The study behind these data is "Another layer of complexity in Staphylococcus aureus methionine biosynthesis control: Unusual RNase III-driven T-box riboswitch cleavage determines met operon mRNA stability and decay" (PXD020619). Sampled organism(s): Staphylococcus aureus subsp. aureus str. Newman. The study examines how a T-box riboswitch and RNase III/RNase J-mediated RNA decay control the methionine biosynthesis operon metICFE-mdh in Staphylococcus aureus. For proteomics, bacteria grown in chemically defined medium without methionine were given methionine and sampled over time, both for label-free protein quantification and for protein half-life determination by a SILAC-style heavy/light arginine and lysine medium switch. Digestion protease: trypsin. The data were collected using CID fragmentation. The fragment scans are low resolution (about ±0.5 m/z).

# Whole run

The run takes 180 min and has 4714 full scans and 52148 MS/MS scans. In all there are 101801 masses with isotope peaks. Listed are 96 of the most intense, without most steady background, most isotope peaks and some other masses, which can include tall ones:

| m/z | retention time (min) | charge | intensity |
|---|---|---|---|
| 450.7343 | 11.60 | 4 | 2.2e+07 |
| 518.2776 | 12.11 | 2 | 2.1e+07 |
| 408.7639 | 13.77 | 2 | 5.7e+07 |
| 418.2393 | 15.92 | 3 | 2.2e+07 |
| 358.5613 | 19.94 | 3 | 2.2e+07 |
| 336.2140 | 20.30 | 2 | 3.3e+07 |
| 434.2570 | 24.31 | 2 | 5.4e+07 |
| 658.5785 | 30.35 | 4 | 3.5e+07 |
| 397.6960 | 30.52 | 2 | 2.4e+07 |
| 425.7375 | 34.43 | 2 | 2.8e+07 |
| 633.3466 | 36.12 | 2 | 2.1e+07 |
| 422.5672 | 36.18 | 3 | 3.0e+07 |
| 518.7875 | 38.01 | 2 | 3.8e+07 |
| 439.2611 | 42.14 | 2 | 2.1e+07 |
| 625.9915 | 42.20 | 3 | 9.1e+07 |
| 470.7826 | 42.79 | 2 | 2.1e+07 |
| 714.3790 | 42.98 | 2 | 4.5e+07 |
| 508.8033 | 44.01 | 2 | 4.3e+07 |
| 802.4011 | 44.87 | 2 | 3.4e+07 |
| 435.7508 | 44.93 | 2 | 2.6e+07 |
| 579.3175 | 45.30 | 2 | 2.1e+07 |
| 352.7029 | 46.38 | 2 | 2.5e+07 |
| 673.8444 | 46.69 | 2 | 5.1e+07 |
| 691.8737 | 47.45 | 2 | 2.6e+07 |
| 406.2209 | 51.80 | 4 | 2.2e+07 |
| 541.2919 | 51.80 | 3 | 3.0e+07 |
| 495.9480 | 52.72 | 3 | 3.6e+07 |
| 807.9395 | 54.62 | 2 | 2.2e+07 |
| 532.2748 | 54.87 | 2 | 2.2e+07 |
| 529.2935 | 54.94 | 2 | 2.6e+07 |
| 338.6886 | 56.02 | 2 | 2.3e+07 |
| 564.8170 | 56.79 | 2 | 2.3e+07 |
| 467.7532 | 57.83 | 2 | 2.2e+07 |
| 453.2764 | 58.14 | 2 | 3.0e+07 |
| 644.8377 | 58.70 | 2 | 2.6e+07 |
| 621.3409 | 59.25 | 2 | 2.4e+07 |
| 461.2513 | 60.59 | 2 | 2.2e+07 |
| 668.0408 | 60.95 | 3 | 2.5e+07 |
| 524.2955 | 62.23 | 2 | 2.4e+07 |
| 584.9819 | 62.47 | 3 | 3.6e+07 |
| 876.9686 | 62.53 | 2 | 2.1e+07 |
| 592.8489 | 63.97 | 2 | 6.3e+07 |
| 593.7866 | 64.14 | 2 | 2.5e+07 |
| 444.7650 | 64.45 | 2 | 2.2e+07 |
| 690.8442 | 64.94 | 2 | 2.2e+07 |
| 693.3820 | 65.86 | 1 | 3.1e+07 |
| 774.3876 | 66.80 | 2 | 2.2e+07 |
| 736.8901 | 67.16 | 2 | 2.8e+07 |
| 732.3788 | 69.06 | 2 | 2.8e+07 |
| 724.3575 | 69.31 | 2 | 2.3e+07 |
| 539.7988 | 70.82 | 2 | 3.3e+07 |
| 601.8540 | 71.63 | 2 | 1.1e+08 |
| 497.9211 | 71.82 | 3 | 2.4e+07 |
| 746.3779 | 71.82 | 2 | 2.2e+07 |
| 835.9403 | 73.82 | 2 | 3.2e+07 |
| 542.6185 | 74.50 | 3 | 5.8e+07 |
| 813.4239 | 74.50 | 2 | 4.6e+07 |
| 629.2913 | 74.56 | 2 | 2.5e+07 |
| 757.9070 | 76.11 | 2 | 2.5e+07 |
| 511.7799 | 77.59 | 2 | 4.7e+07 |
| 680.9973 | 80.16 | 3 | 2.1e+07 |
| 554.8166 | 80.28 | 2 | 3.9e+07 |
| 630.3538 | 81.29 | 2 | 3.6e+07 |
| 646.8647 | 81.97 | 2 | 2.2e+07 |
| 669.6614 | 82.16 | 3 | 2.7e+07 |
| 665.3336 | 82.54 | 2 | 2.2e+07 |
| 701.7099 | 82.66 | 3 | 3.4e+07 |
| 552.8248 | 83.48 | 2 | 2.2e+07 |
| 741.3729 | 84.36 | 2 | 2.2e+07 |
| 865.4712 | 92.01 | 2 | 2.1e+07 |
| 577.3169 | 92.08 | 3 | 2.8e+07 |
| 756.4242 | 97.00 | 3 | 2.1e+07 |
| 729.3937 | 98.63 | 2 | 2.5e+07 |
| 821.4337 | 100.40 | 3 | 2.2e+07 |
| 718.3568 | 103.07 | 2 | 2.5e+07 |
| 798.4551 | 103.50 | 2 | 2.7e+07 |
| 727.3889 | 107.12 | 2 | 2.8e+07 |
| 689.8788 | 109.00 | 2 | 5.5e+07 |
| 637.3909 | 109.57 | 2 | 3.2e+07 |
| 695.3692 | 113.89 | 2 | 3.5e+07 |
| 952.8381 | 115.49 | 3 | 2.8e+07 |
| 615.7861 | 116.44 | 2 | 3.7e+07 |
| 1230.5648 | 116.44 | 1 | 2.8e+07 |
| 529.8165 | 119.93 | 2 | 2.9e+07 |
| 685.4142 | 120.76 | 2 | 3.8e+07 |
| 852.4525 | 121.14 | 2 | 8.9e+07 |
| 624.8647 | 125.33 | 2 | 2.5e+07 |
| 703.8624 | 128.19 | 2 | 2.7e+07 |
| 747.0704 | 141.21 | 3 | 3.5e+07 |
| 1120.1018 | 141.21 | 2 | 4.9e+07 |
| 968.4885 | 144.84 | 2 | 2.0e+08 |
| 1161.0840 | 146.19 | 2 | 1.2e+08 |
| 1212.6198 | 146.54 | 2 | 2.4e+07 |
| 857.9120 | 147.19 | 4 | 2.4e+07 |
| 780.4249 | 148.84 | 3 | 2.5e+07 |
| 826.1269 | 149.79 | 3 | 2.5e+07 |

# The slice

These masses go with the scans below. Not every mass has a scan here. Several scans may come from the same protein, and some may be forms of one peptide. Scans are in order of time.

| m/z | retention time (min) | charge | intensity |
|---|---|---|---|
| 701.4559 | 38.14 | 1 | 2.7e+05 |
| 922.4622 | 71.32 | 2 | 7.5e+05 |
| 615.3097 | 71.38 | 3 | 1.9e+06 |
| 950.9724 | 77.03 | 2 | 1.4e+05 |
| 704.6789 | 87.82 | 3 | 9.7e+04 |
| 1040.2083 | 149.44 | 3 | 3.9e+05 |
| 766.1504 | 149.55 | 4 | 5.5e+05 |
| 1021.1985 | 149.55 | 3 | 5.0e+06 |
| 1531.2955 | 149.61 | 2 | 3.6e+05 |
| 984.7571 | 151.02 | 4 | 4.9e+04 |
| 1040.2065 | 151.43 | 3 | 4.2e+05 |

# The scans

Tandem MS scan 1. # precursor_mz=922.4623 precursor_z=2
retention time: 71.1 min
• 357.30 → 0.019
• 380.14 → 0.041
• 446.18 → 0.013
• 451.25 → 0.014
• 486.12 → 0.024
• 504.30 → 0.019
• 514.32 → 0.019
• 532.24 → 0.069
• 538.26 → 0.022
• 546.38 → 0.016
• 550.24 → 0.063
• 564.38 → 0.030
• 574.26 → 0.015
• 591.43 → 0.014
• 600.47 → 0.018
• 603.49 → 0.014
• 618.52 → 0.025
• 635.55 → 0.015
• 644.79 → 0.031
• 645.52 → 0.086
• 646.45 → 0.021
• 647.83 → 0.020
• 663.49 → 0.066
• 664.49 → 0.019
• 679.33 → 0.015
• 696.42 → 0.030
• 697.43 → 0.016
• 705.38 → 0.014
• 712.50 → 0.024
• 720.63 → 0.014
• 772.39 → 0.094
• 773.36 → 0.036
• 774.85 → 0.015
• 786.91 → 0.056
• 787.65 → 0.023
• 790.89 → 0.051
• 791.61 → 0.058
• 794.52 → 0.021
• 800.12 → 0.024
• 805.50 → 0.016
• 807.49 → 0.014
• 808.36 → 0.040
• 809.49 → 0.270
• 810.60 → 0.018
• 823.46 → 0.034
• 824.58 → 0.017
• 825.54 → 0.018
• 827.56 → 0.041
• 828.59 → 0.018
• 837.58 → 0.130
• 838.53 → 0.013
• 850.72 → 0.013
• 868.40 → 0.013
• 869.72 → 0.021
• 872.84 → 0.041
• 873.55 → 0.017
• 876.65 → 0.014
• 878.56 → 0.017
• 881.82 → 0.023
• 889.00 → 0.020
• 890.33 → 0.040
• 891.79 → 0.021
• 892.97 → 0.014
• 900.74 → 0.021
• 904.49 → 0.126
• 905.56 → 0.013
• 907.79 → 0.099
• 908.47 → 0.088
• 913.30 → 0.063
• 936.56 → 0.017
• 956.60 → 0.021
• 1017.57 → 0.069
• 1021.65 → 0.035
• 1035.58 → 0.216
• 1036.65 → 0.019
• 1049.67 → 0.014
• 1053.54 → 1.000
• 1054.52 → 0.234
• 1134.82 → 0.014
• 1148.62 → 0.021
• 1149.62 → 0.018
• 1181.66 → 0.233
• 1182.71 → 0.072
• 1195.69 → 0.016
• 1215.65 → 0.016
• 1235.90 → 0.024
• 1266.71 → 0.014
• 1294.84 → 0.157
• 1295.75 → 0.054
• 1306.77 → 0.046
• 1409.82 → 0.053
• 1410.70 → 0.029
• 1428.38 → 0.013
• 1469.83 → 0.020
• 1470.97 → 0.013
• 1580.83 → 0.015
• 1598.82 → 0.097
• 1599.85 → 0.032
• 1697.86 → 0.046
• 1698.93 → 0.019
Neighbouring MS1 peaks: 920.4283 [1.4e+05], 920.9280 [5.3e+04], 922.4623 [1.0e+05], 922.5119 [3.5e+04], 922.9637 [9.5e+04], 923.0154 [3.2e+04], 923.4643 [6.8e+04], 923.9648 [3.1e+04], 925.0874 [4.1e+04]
Likeliest peptide: VATYDLKPEMSAYEVK
Match probability: 0.99
Alternative assignments: none in contention
Source protein: 2,3-bisphosphoglycerate-independent phosphoglycerate mutase (gpmI, P64269)
Peak labels: 532.24 -> b5-H2O; 538.26 -> y4; 550.24 -> b5; 645.52 -> b6-H2O or b12-NH3 2+; 663.49 -> b6; 664.49 -> b6 13C; 696.42 -> y6; 697.43 -> y6 13C; 786.91 -> y13 2+; 791.61 -> b7; 809.49 -> y7-H2O; 810.60 -> y7-H2O 13C; 827.56 -> y7; 828.59 -> y7 13C; 837.58 -> y14 2+; 956.60 -> y8; 1017.57 -> b9; 1035.58 -> y9-H2O; 1053.54 -> y9; 1054.52 -> y9 13C; 1148.62 -> b10; 1149.62 -> b10 13C; 1181.66 -> y10; 1182.71 -> y10 13C; 1294.84 -> y11; 1295.75 -> y11 13C; 1306.77 -> b12; 1409.82 -> y12; 1410.70 -> y12 13C; 1598.82 -> b14; 1599.85 -> b14 13C; 1697.86 -> b15; 1698.93 -> b15 13C

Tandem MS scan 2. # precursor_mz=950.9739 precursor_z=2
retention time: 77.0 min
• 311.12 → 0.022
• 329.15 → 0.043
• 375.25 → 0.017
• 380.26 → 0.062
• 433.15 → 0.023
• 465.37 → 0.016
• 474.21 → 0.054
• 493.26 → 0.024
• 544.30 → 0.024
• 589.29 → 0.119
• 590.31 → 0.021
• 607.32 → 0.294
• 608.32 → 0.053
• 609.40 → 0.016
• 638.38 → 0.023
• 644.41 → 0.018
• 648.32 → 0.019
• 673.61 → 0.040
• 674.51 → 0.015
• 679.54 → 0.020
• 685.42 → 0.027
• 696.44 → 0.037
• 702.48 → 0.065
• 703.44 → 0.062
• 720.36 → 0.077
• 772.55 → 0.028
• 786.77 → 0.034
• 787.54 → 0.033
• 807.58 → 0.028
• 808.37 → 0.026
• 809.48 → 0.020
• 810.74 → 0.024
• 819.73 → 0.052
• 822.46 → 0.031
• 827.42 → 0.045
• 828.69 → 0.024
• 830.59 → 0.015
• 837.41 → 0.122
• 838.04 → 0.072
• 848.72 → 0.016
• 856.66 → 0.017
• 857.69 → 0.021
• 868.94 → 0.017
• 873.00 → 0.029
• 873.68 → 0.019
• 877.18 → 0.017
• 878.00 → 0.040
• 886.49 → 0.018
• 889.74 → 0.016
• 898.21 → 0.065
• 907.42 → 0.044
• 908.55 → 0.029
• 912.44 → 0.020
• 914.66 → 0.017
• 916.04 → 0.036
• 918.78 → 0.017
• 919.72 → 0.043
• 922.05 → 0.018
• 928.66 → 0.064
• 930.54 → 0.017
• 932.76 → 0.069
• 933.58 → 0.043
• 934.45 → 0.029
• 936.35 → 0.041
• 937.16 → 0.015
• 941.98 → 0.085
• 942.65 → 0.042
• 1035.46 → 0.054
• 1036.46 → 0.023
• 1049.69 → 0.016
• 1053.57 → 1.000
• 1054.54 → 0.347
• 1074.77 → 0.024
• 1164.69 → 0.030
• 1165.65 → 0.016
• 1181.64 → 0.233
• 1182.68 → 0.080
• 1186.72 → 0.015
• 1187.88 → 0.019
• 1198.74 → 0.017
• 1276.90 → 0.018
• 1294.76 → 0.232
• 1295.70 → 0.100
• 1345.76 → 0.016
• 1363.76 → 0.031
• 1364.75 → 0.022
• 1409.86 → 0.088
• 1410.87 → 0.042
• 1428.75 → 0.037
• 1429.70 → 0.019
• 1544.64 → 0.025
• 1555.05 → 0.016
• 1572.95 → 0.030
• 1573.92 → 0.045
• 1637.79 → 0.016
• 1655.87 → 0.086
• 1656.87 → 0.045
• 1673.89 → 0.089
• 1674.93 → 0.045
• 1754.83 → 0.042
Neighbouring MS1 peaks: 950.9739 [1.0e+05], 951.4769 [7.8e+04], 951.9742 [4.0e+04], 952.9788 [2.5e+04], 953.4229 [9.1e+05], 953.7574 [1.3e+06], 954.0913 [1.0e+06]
Relative to scan 1, the neutral mass is about 57.02 Da heavier. Shared peaks include scan 1's y6, y7, y9, y10, y11, y12 and y14 2+. Moved by the same mass: scan 1's b5 to 607.32, b6 to 720.36, b12 to 1363.76, b14 to 1655.87, b15 to 1754.83.
Likeliest peptide: [+57.0215]-VATYDLKPEMSAYEVK
Match probability: 0.80
Alternative assignments: anything else (0.20)
Source protein: 2,3-bisphosphoglycerate-independent phosphoglycerate mutase (gpmI, P64269), if the peptide is right
Peak labels: 329.15 -> b3; 375.25 -> y3; 474.21 -> b4-H2O; 589.29 -> b5-H2O; 607.32 -> b5; 608.32 -> b5 13C; 696.44 -> y6; 702.48 -> b6-H2O; 720.36 -> b6; 827.42 -> y7; 837.41 -> y14 2+; 873.00 -> y15 2+; 928.66 -> b8-NH3; 941.98 -> parent-H2O 2+; 1035.46 -> y9-H2O; 1053.57 -> y9; 1054.54 -> y9 13C; 1164.69 -> y10-NH3; 1165.65 -> y10-NH3 13C; 1181.64 -> y10; 1182.68 -> y10 13C; 1294.76 -> y11; 1295.70 -> y11 13C; 1345.76 -> b12-H2O; 1363.76 -> b12; 1364.75 -> b12 13C; 1409.86 -> y12; 1410.87 -> y12 13C; 1572.95 -> y13; 1655.87 -> b14; 1673.89 -> y14; 1674.93 -> y14 13C; 1754.83 -> b15

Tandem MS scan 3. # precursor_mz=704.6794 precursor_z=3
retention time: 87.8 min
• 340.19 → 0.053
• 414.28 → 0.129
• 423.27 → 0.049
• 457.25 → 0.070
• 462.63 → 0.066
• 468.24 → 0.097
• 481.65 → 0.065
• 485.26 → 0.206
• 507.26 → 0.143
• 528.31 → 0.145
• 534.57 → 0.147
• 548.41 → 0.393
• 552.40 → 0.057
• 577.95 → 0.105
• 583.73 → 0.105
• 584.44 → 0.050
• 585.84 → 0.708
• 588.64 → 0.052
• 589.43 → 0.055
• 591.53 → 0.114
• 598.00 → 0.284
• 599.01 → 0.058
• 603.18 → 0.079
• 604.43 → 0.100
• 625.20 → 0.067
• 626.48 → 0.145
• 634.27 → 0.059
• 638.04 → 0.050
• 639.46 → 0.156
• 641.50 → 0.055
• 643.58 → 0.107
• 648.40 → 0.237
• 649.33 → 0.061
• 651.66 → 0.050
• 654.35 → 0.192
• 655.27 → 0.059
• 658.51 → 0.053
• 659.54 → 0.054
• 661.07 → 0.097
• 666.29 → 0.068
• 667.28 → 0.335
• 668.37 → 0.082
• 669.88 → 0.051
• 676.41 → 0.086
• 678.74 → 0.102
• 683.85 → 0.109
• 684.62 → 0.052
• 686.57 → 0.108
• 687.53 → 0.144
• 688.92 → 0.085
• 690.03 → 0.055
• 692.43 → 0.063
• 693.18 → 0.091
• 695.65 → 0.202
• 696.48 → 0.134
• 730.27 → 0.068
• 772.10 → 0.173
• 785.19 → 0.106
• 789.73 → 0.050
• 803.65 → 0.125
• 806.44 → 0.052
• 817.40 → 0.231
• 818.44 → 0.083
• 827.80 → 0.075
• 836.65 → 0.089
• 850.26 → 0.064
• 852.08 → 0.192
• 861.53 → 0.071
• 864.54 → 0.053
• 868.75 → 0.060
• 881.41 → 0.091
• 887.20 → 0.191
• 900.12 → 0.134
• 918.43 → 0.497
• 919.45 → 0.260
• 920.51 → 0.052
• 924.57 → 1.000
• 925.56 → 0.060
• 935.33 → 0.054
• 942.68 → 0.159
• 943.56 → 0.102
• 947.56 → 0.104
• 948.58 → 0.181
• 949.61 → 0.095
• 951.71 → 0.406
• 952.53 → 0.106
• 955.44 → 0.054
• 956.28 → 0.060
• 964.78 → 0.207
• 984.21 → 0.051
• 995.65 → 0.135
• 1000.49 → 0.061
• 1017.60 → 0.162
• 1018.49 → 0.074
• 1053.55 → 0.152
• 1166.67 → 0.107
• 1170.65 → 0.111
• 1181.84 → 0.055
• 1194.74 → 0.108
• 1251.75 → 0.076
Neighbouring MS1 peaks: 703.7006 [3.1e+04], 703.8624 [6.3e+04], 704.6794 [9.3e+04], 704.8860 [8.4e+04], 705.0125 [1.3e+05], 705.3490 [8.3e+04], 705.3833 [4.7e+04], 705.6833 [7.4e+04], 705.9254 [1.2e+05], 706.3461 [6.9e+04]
Likeliest peptide: [+26.0157]-IAETEKYPHVTYFMSGGR
Match probability: 0.80
Alternative assignments: anything else (0.20)
Source protein: 2,3-bisphosphoglycerate-independent phosphoglycerate mutase (gpmI, P64269), if the peptide is right
Peak labels: 340.19 -> b3; 423.27 -> b4-H2O; 507.26 -> y5; 548.41 -> b9 2+; 577.95 -> y10 2+; 585.84 -> y15-H2O 3+; 598.00 -> b10 2+; 626.48 -> y11 2+; 639.46 -> b11-H2O 2+; 648.40 -> b11 2+; 654.35 -> y6; 655.27 -> y6 13C; 772.10 -> y13 2+; 803.65 -> b13 2+; 817.40 -> y7; 818.44 -> y7 13C; 836.65 -> y14 2+; 861.53 -> b7; 887.20 -> y15 2+; 918.43 -> y8; 919.45 -> y8 13C; 951.71 -> y16 2+; 1017.60 -> y9; 1018.49 -> y9 13C; 1194.74 -> b10; 1251.75 -> y11

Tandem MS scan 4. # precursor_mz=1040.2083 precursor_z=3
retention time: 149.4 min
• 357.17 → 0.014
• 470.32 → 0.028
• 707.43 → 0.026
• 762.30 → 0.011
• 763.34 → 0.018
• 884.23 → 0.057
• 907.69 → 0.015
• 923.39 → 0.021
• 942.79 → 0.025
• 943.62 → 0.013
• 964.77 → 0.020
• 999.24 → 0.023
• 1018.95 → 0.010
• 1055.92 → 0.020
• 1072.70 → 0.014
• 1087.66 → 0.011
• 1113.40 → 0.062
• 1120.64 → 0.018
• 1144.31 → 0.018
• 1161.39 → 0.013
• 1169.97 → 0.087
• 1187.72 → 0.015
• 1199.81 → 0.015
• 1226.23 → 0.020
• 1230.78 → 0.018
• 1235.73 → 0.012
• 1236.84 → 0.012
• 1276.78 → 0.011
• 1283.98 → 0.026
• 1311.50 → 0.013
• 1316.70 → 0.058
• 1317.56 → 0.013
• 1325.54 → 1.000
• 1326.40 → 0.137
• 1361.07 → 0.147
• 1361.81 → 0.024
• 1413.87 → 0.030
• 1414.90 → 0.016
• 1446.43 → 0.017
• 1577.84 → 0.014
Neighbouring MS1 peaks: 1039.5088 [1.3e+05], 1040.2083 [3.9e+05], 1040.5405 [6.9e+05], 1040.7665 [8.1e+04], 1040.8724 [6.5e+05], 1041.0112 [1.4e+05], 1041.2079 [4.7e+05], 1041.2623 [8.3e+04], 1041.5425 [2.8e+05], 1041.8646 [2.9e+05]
Likeliest peptide: LGDLAPTLLDLLNVEQPEDMTGESLIKH[+57.0215]
Match probability: 0.25
Alternative assignments: LGDLAPTLLDLLNVEQPEDM[+57.0215]TGESLIKH (0.25); LGDLAPTLLDLLNVEQPEDMTGESLIK[+57.0215]H (0.15); LGDLAPTLLDLLNVEQPEDMTGE[+57.0215]SLIKH (0.10); anything else (0.25)
The doubt is over which residue is modified.
Source protein: 2,3-bisphosphoglycerate-independent phosphoglycerate mutase (gpmI, P64269), if the peptide is right
Peak labels (top candidate): 470.32 -> b5; 707.43 -> y12 2+; 884.23 -> y23 3+; 923.39 -> y8-H2O; 942.79 -> y16 2+; 999.24 -> y17 2+; 1113.40 -> y19 2+; 1169.97 -> y20 2+; 1226.23 -> y21 2+; 1316.70 -> y11; 1317.56 -> y11 13C; 1325.54 -> y23 2+; 1361.07 -> y24 2+; 1413.87 -> y12; 1414.90 -> y12 13C

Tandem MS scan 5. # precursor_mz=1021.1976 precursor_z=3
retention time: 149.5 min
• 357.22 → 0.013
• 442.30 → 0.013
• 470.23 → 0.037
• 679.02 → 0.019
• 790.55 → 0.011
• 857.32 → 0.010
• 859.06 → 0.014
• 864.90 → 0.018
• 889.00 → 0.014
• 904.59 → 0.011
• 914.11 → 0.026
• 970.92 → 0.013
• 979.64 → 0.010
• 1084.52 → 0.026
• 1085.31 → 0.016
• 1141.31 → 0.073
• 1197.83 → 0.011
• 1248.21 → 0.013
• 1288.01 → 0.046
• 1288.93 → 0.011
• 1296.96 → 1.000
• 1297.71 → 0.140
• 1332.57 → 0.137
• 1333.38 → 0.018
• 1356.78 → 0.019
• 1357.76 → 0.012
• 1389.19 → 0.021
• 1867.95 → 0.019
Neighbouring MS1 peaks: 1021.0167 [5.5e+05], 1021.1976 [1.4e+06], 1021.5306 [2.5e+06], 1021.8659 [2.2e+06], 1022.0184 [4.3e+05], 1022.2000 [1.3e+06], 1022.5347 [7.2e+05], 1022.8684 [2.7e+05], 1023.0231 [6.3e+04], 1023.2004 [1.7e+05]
Likeliest peptide: LGDLAPTLLDLLNVEQPEDMTGESLIKH
Match probability: 0.90
Alternative assignments: none in contention
Source protein: 2,3-bisphosphoglycerate-independent phosphoglycerate mutase (gpmI, P64269)
Peak labels: 470.23 -> b5; 914.11 -> y16 2+; 1084.52 -> y19 2+; 1141.31 -> y20 2+; 1296.96 -> y23 2+; 1332.57 -> y24 2+ or b13-NH3; 1389.19 -> y25 2+

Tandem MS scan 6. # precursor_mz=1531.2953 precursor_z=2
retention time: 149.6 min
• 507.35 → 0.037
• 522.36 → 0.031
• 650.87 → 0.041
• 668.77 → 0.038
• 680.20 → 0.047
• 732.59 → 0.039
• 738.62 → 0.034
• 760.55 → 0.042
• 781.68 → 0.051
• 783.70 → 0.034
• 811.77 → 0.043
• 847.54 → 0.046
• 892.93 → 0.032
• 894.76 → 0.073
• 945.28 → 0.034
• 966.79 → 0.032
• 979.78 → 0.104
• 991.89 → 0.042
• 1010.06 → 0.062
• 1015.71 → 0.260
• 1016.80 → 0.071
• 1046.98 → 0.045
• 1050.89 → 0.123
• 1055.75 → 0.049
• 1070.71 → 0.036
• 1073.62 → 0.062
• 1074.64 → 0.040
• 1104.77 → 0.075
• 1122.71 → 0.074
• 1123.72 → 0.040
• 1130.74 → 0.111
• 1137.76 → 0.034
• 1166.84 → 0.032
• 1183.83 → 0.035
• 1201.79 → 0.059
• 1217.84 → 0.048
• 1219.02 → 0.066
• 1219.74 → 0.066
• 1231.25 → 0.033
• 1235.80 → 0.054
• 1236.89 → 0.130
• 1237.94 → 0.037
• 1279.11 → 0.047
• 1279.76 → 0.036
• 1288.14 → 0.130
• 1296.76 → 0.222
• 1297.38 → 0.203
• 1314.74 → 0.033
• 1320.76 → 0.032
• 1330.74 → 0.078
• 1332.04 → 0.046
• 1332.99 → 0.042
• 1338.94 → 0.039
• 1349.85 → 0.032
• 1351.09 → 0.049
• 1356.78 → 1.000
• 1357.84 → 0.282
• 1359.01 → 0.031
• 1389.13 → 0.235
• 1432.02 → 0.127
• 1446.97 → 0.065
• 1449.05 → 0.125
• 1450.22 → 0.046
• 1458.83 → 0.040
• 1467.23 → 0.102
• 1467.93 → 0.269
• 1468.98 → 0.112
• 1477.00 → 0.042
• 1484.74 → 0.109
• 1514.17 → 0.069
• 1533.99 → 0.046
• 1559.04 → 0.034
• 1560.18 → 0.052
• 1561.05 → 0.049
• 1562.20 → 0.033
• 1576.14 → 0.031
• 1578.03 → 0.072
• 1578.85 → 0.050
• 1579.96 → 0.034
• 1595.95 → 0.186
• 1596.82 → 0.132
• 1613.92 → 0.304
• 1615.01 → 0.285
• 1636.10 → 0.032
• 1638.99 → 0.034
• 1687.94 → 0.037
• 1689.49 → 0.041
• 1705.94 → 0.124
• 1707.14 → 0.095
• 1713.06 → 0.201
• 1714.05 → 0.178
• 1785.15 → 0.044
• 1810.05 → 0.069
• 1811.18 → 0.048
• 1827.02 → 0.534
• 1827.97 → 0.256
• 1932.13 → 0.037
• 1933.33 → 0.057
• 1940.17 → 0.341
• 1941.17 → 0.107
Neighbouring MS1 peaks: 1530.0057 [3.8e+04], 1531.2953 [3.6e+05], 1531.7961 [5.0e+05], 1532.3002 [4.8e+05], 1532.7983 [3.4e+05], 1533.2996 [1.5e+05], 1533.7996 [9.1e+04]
Likeliest peptide: LGDLAPTLLDLLNVEQPEDMTGESLIKH
Match probability: 0.99
Alternative assignments: none in contention
Source protein: 2,3-bisphosphoglycerate-independent phosphoglycerate mutase (gpmI, P64269)
Peak labels: 781.68 -> b8; 783.70 -> y7; 894.76 -> b9; 1015.71 -> y9; 1016.80 -> y9 13C; 1104.77 -> b11-H2O; 1122.71 -> b11; 1123.72 -> b11 13C; 1130.74 -> y10; 1217.84 -> b12-H2O; 1235.80 -> b12; 1296.76 -> y23 2+; 1332.04 -> b13-H2O; 1349.85 -> b13; 1356.78 -> y12; 1357.84 -> y12 13C; 1389.13 -> y25 2+; 1432.02 -> b14-NH3; 1449.05 -> b14; 1450.22 -> b14 13C; 1467.93 -> y13-NH3; 1468.98 -> y13-NH3 13C; 1484.74 -> y13; 1578.03 -> b15; 1578.85 -> b15 13C; 1595.95 -> y14-H2O; 1596.82 -> y14-H2O 13C; 1613.92 -> y14; 1615.01 -> y14 13C; 1713.06 -> y15; 1714.05 -> y15 13C; 1785.15 -> b17-H2O; 1810.05 -> y16-NH3; 1811.18 -> y16-NH3 13C; 1827.02 -> y16; 1827.97 -> y16 13C; 1932.13 -> b18; 1940.17 -> y17; 1941.17 -> y17 13C

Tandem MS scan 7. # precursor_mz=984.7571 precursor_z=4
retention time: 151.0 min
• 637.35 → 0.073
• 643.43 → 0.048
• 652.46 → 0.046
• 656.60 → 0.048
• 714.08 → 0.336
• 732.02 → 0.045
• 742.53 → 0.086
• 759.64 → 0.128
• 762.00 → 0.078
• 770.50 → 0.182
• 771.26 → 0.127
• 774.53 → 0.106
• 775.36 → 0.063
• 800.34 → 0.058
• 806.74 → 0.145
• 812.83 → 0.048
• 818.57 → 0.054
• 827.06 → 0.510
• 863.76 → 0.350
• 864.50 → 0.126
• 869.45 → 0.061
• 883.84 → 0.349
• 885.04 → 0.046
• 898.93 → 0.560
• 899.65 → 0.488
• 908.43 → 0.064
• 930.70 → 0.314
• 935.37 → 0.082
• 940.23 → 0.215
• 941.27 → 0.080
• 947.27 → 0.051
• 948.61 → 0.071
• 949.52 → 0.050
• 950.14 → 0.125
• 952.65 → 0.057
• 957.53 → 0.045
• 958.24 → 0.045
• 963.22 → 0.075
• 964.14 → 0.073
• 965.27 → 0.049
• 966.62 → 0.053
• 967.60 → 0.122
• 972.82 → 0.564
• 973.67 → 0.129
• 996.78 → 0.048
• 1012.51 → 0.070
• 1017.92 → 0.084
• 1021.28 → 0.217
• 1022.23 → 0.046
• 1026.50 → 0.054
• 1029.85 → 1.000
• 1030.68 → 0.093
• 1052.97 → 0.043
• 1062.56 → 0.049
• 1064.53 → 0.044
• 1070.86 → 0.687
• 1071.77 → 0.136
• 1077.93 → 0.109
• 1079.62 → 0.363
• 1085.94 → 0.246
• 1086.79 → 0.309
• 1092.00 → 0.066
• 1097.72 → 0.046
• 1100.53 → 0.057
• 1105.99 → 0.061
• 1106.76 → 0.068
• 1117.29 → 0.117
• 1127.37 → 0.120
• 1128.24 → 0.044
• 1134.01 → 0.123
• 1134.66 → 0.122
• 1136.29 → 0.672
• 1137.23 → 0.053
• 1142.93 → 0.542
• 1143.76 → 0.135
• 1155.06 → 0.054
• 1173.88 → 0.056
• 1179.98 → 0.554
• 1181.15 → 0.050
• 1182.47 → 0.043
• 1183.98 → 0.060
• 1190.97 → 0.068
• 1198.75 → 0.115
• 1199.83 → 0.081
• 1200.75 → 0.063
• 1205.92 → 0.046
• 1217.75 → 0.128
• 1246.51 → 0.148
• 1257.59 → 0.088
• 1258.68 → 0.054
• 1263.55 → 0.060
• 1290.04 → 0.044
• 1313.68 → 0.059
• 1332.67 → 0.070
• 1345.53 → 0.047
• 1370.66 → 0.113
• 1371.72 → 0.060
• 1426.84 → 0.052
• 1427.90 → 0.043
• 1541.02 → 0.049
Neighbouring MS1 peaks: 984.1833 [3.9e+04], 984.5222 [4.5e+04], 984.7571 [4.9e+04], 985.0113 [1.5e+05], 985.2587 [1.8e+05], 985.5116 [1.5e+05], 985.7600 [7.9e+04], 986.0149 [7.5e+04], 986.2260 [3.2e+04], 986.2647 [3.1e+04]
Likeliest peptide: DALLEELNKGDLDLIILNFANPDMVGHSGMLEPTIK
Match probability: 0.90
Alternative assignments: none in contention
Source protein: 2,3-bisphosphoglycerate-independent phosphoglycerate mutase (gpmI, P64269)
Peak labels: 714.08 -> b13 2+; 770.50 -> b14 2+; 806.74 -> y15 2+; 827.06 -> b15 2+; 863.76 -> y16 2+; 883.84 -> b16 2+; 898.93 -> y17 2+; 940.23 -> b17 2+; 957.53 -> y9-H2O; 972.82 -> y18 2+; 1026.50 -> b9; 1029.85 -> y19 2+; 1070.86 -> b19 2+; 1079.62 -> b30 3+; 1085.94 -> y20 2+; 1117.29 -> b31 3+; 1142.93 -> y21 2+; 1198.75 -> b11; 1199.83 -> b11 13C; 1426.84 -> b13; 1427.90 -> b13 13C

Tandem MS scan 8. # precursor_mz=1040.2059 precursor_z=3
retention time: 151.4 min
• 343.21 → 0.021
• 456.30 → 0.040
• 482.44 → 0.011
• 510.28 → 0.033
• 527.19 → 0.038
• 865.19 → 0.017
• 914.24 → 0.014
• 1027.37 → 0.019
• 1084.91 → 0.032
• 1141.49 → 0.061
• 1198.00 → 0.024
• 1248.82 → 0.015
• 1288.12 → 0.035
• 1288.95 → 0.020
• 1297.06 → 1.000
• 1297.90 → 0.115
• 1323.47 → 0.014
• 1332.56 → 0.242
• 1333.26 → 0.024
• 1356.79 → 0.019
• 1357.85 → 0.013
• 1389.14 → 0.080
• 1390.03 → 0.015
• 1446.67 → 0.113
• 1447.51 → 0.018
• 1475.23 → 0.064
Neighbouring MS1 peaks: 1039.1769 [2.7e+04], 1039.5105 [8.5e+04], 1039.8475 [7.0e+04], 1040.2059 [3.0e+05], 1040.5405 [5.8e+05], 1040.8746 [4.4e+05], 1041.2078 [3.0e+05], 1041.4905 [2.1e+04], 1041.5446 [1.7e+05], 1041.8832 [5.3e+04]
Likeliest peptide: [+57.0215]-LGDLAPTLLDLLNVEQPEDMTGESLIKH
Match probability: 0.35
Alternative assignments: anything else (0.65)
Source protein: 2,3-bisphosphoglycerate-independent phosphoglycerate mutase (gpmI, P64269), if the peptide is right
Peak labels: 343.21 -> b3; 456.30 -> b4; 510.28 -> y4; 527.19 -> b5; 1084.91 -> y19 2+; 1141.49 -> y20 2+; 1198.00 -> y21 2+; 1297.06 -> y23 2+; 1332.56 -> y24 2+; 1356.79 -> y12; 1357.85 -> y12 13C; 1389.14 -> y25 2+; 1446.67 -> y26 2+; 1475.23 -> y27 2+

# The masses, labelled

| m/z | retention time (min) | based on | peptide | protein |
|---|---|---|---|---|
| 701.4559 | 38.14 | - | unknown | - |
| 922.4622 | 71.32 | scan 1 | VATYDLKPEMSAYEVK | gpmI |
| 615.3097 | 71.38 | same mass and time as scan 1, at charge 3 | VATYDLKPEMSAYEVK | gpmI |
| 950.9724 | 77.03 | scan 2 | [+57.0215]-VATYDLKPEMSAYEVK (uncertain) | gpmI, if the peptide is right |
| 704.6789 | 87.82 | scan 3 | [+26.0157]-IAETEKYPHVTYFMSGGR (uncertain) | gpmI, if the peptide is right |
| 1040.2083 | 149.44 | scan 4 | LGDLAPTLLDLLNVEQPEDMTGESLIKH[+57.0215] (only a guess) | gpmI, if the peptide is right |
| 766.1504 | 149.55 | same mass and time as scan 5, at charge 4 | LGDLAPTLLDLLNVEQPEDMTGESLIKH | gpmI |
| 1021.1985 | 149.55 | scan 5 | LGDLAPTLLDLLNVEQPEDMTGESLIKH | gpmI |
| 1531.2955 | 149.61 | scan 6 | LGDLAPTLLDLLNVEQPEDMTGESLIKH | gpmI |
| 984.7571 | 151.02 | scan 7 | DALLEELNKGDLDLIILNFANPDMVGHSGMLEPTIK | gpmI |
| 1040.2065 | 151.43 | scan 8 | [+57.0215]-LGDLAPTLLDLLNVEQPEDMTGESLIKH (only a guess) | gpmI, if the peptide is right |

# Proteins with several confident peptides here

- Scans 1, 5, 6 and 7: 3 peptides of 2,3-bisphosphoglycerate-independent phosphoglycerate mutase (gpmI, P64269). These scans cover residues 359-410 and 478-505 of its 505 residues. Scans 2, 3, 4 and 8 may belong here too.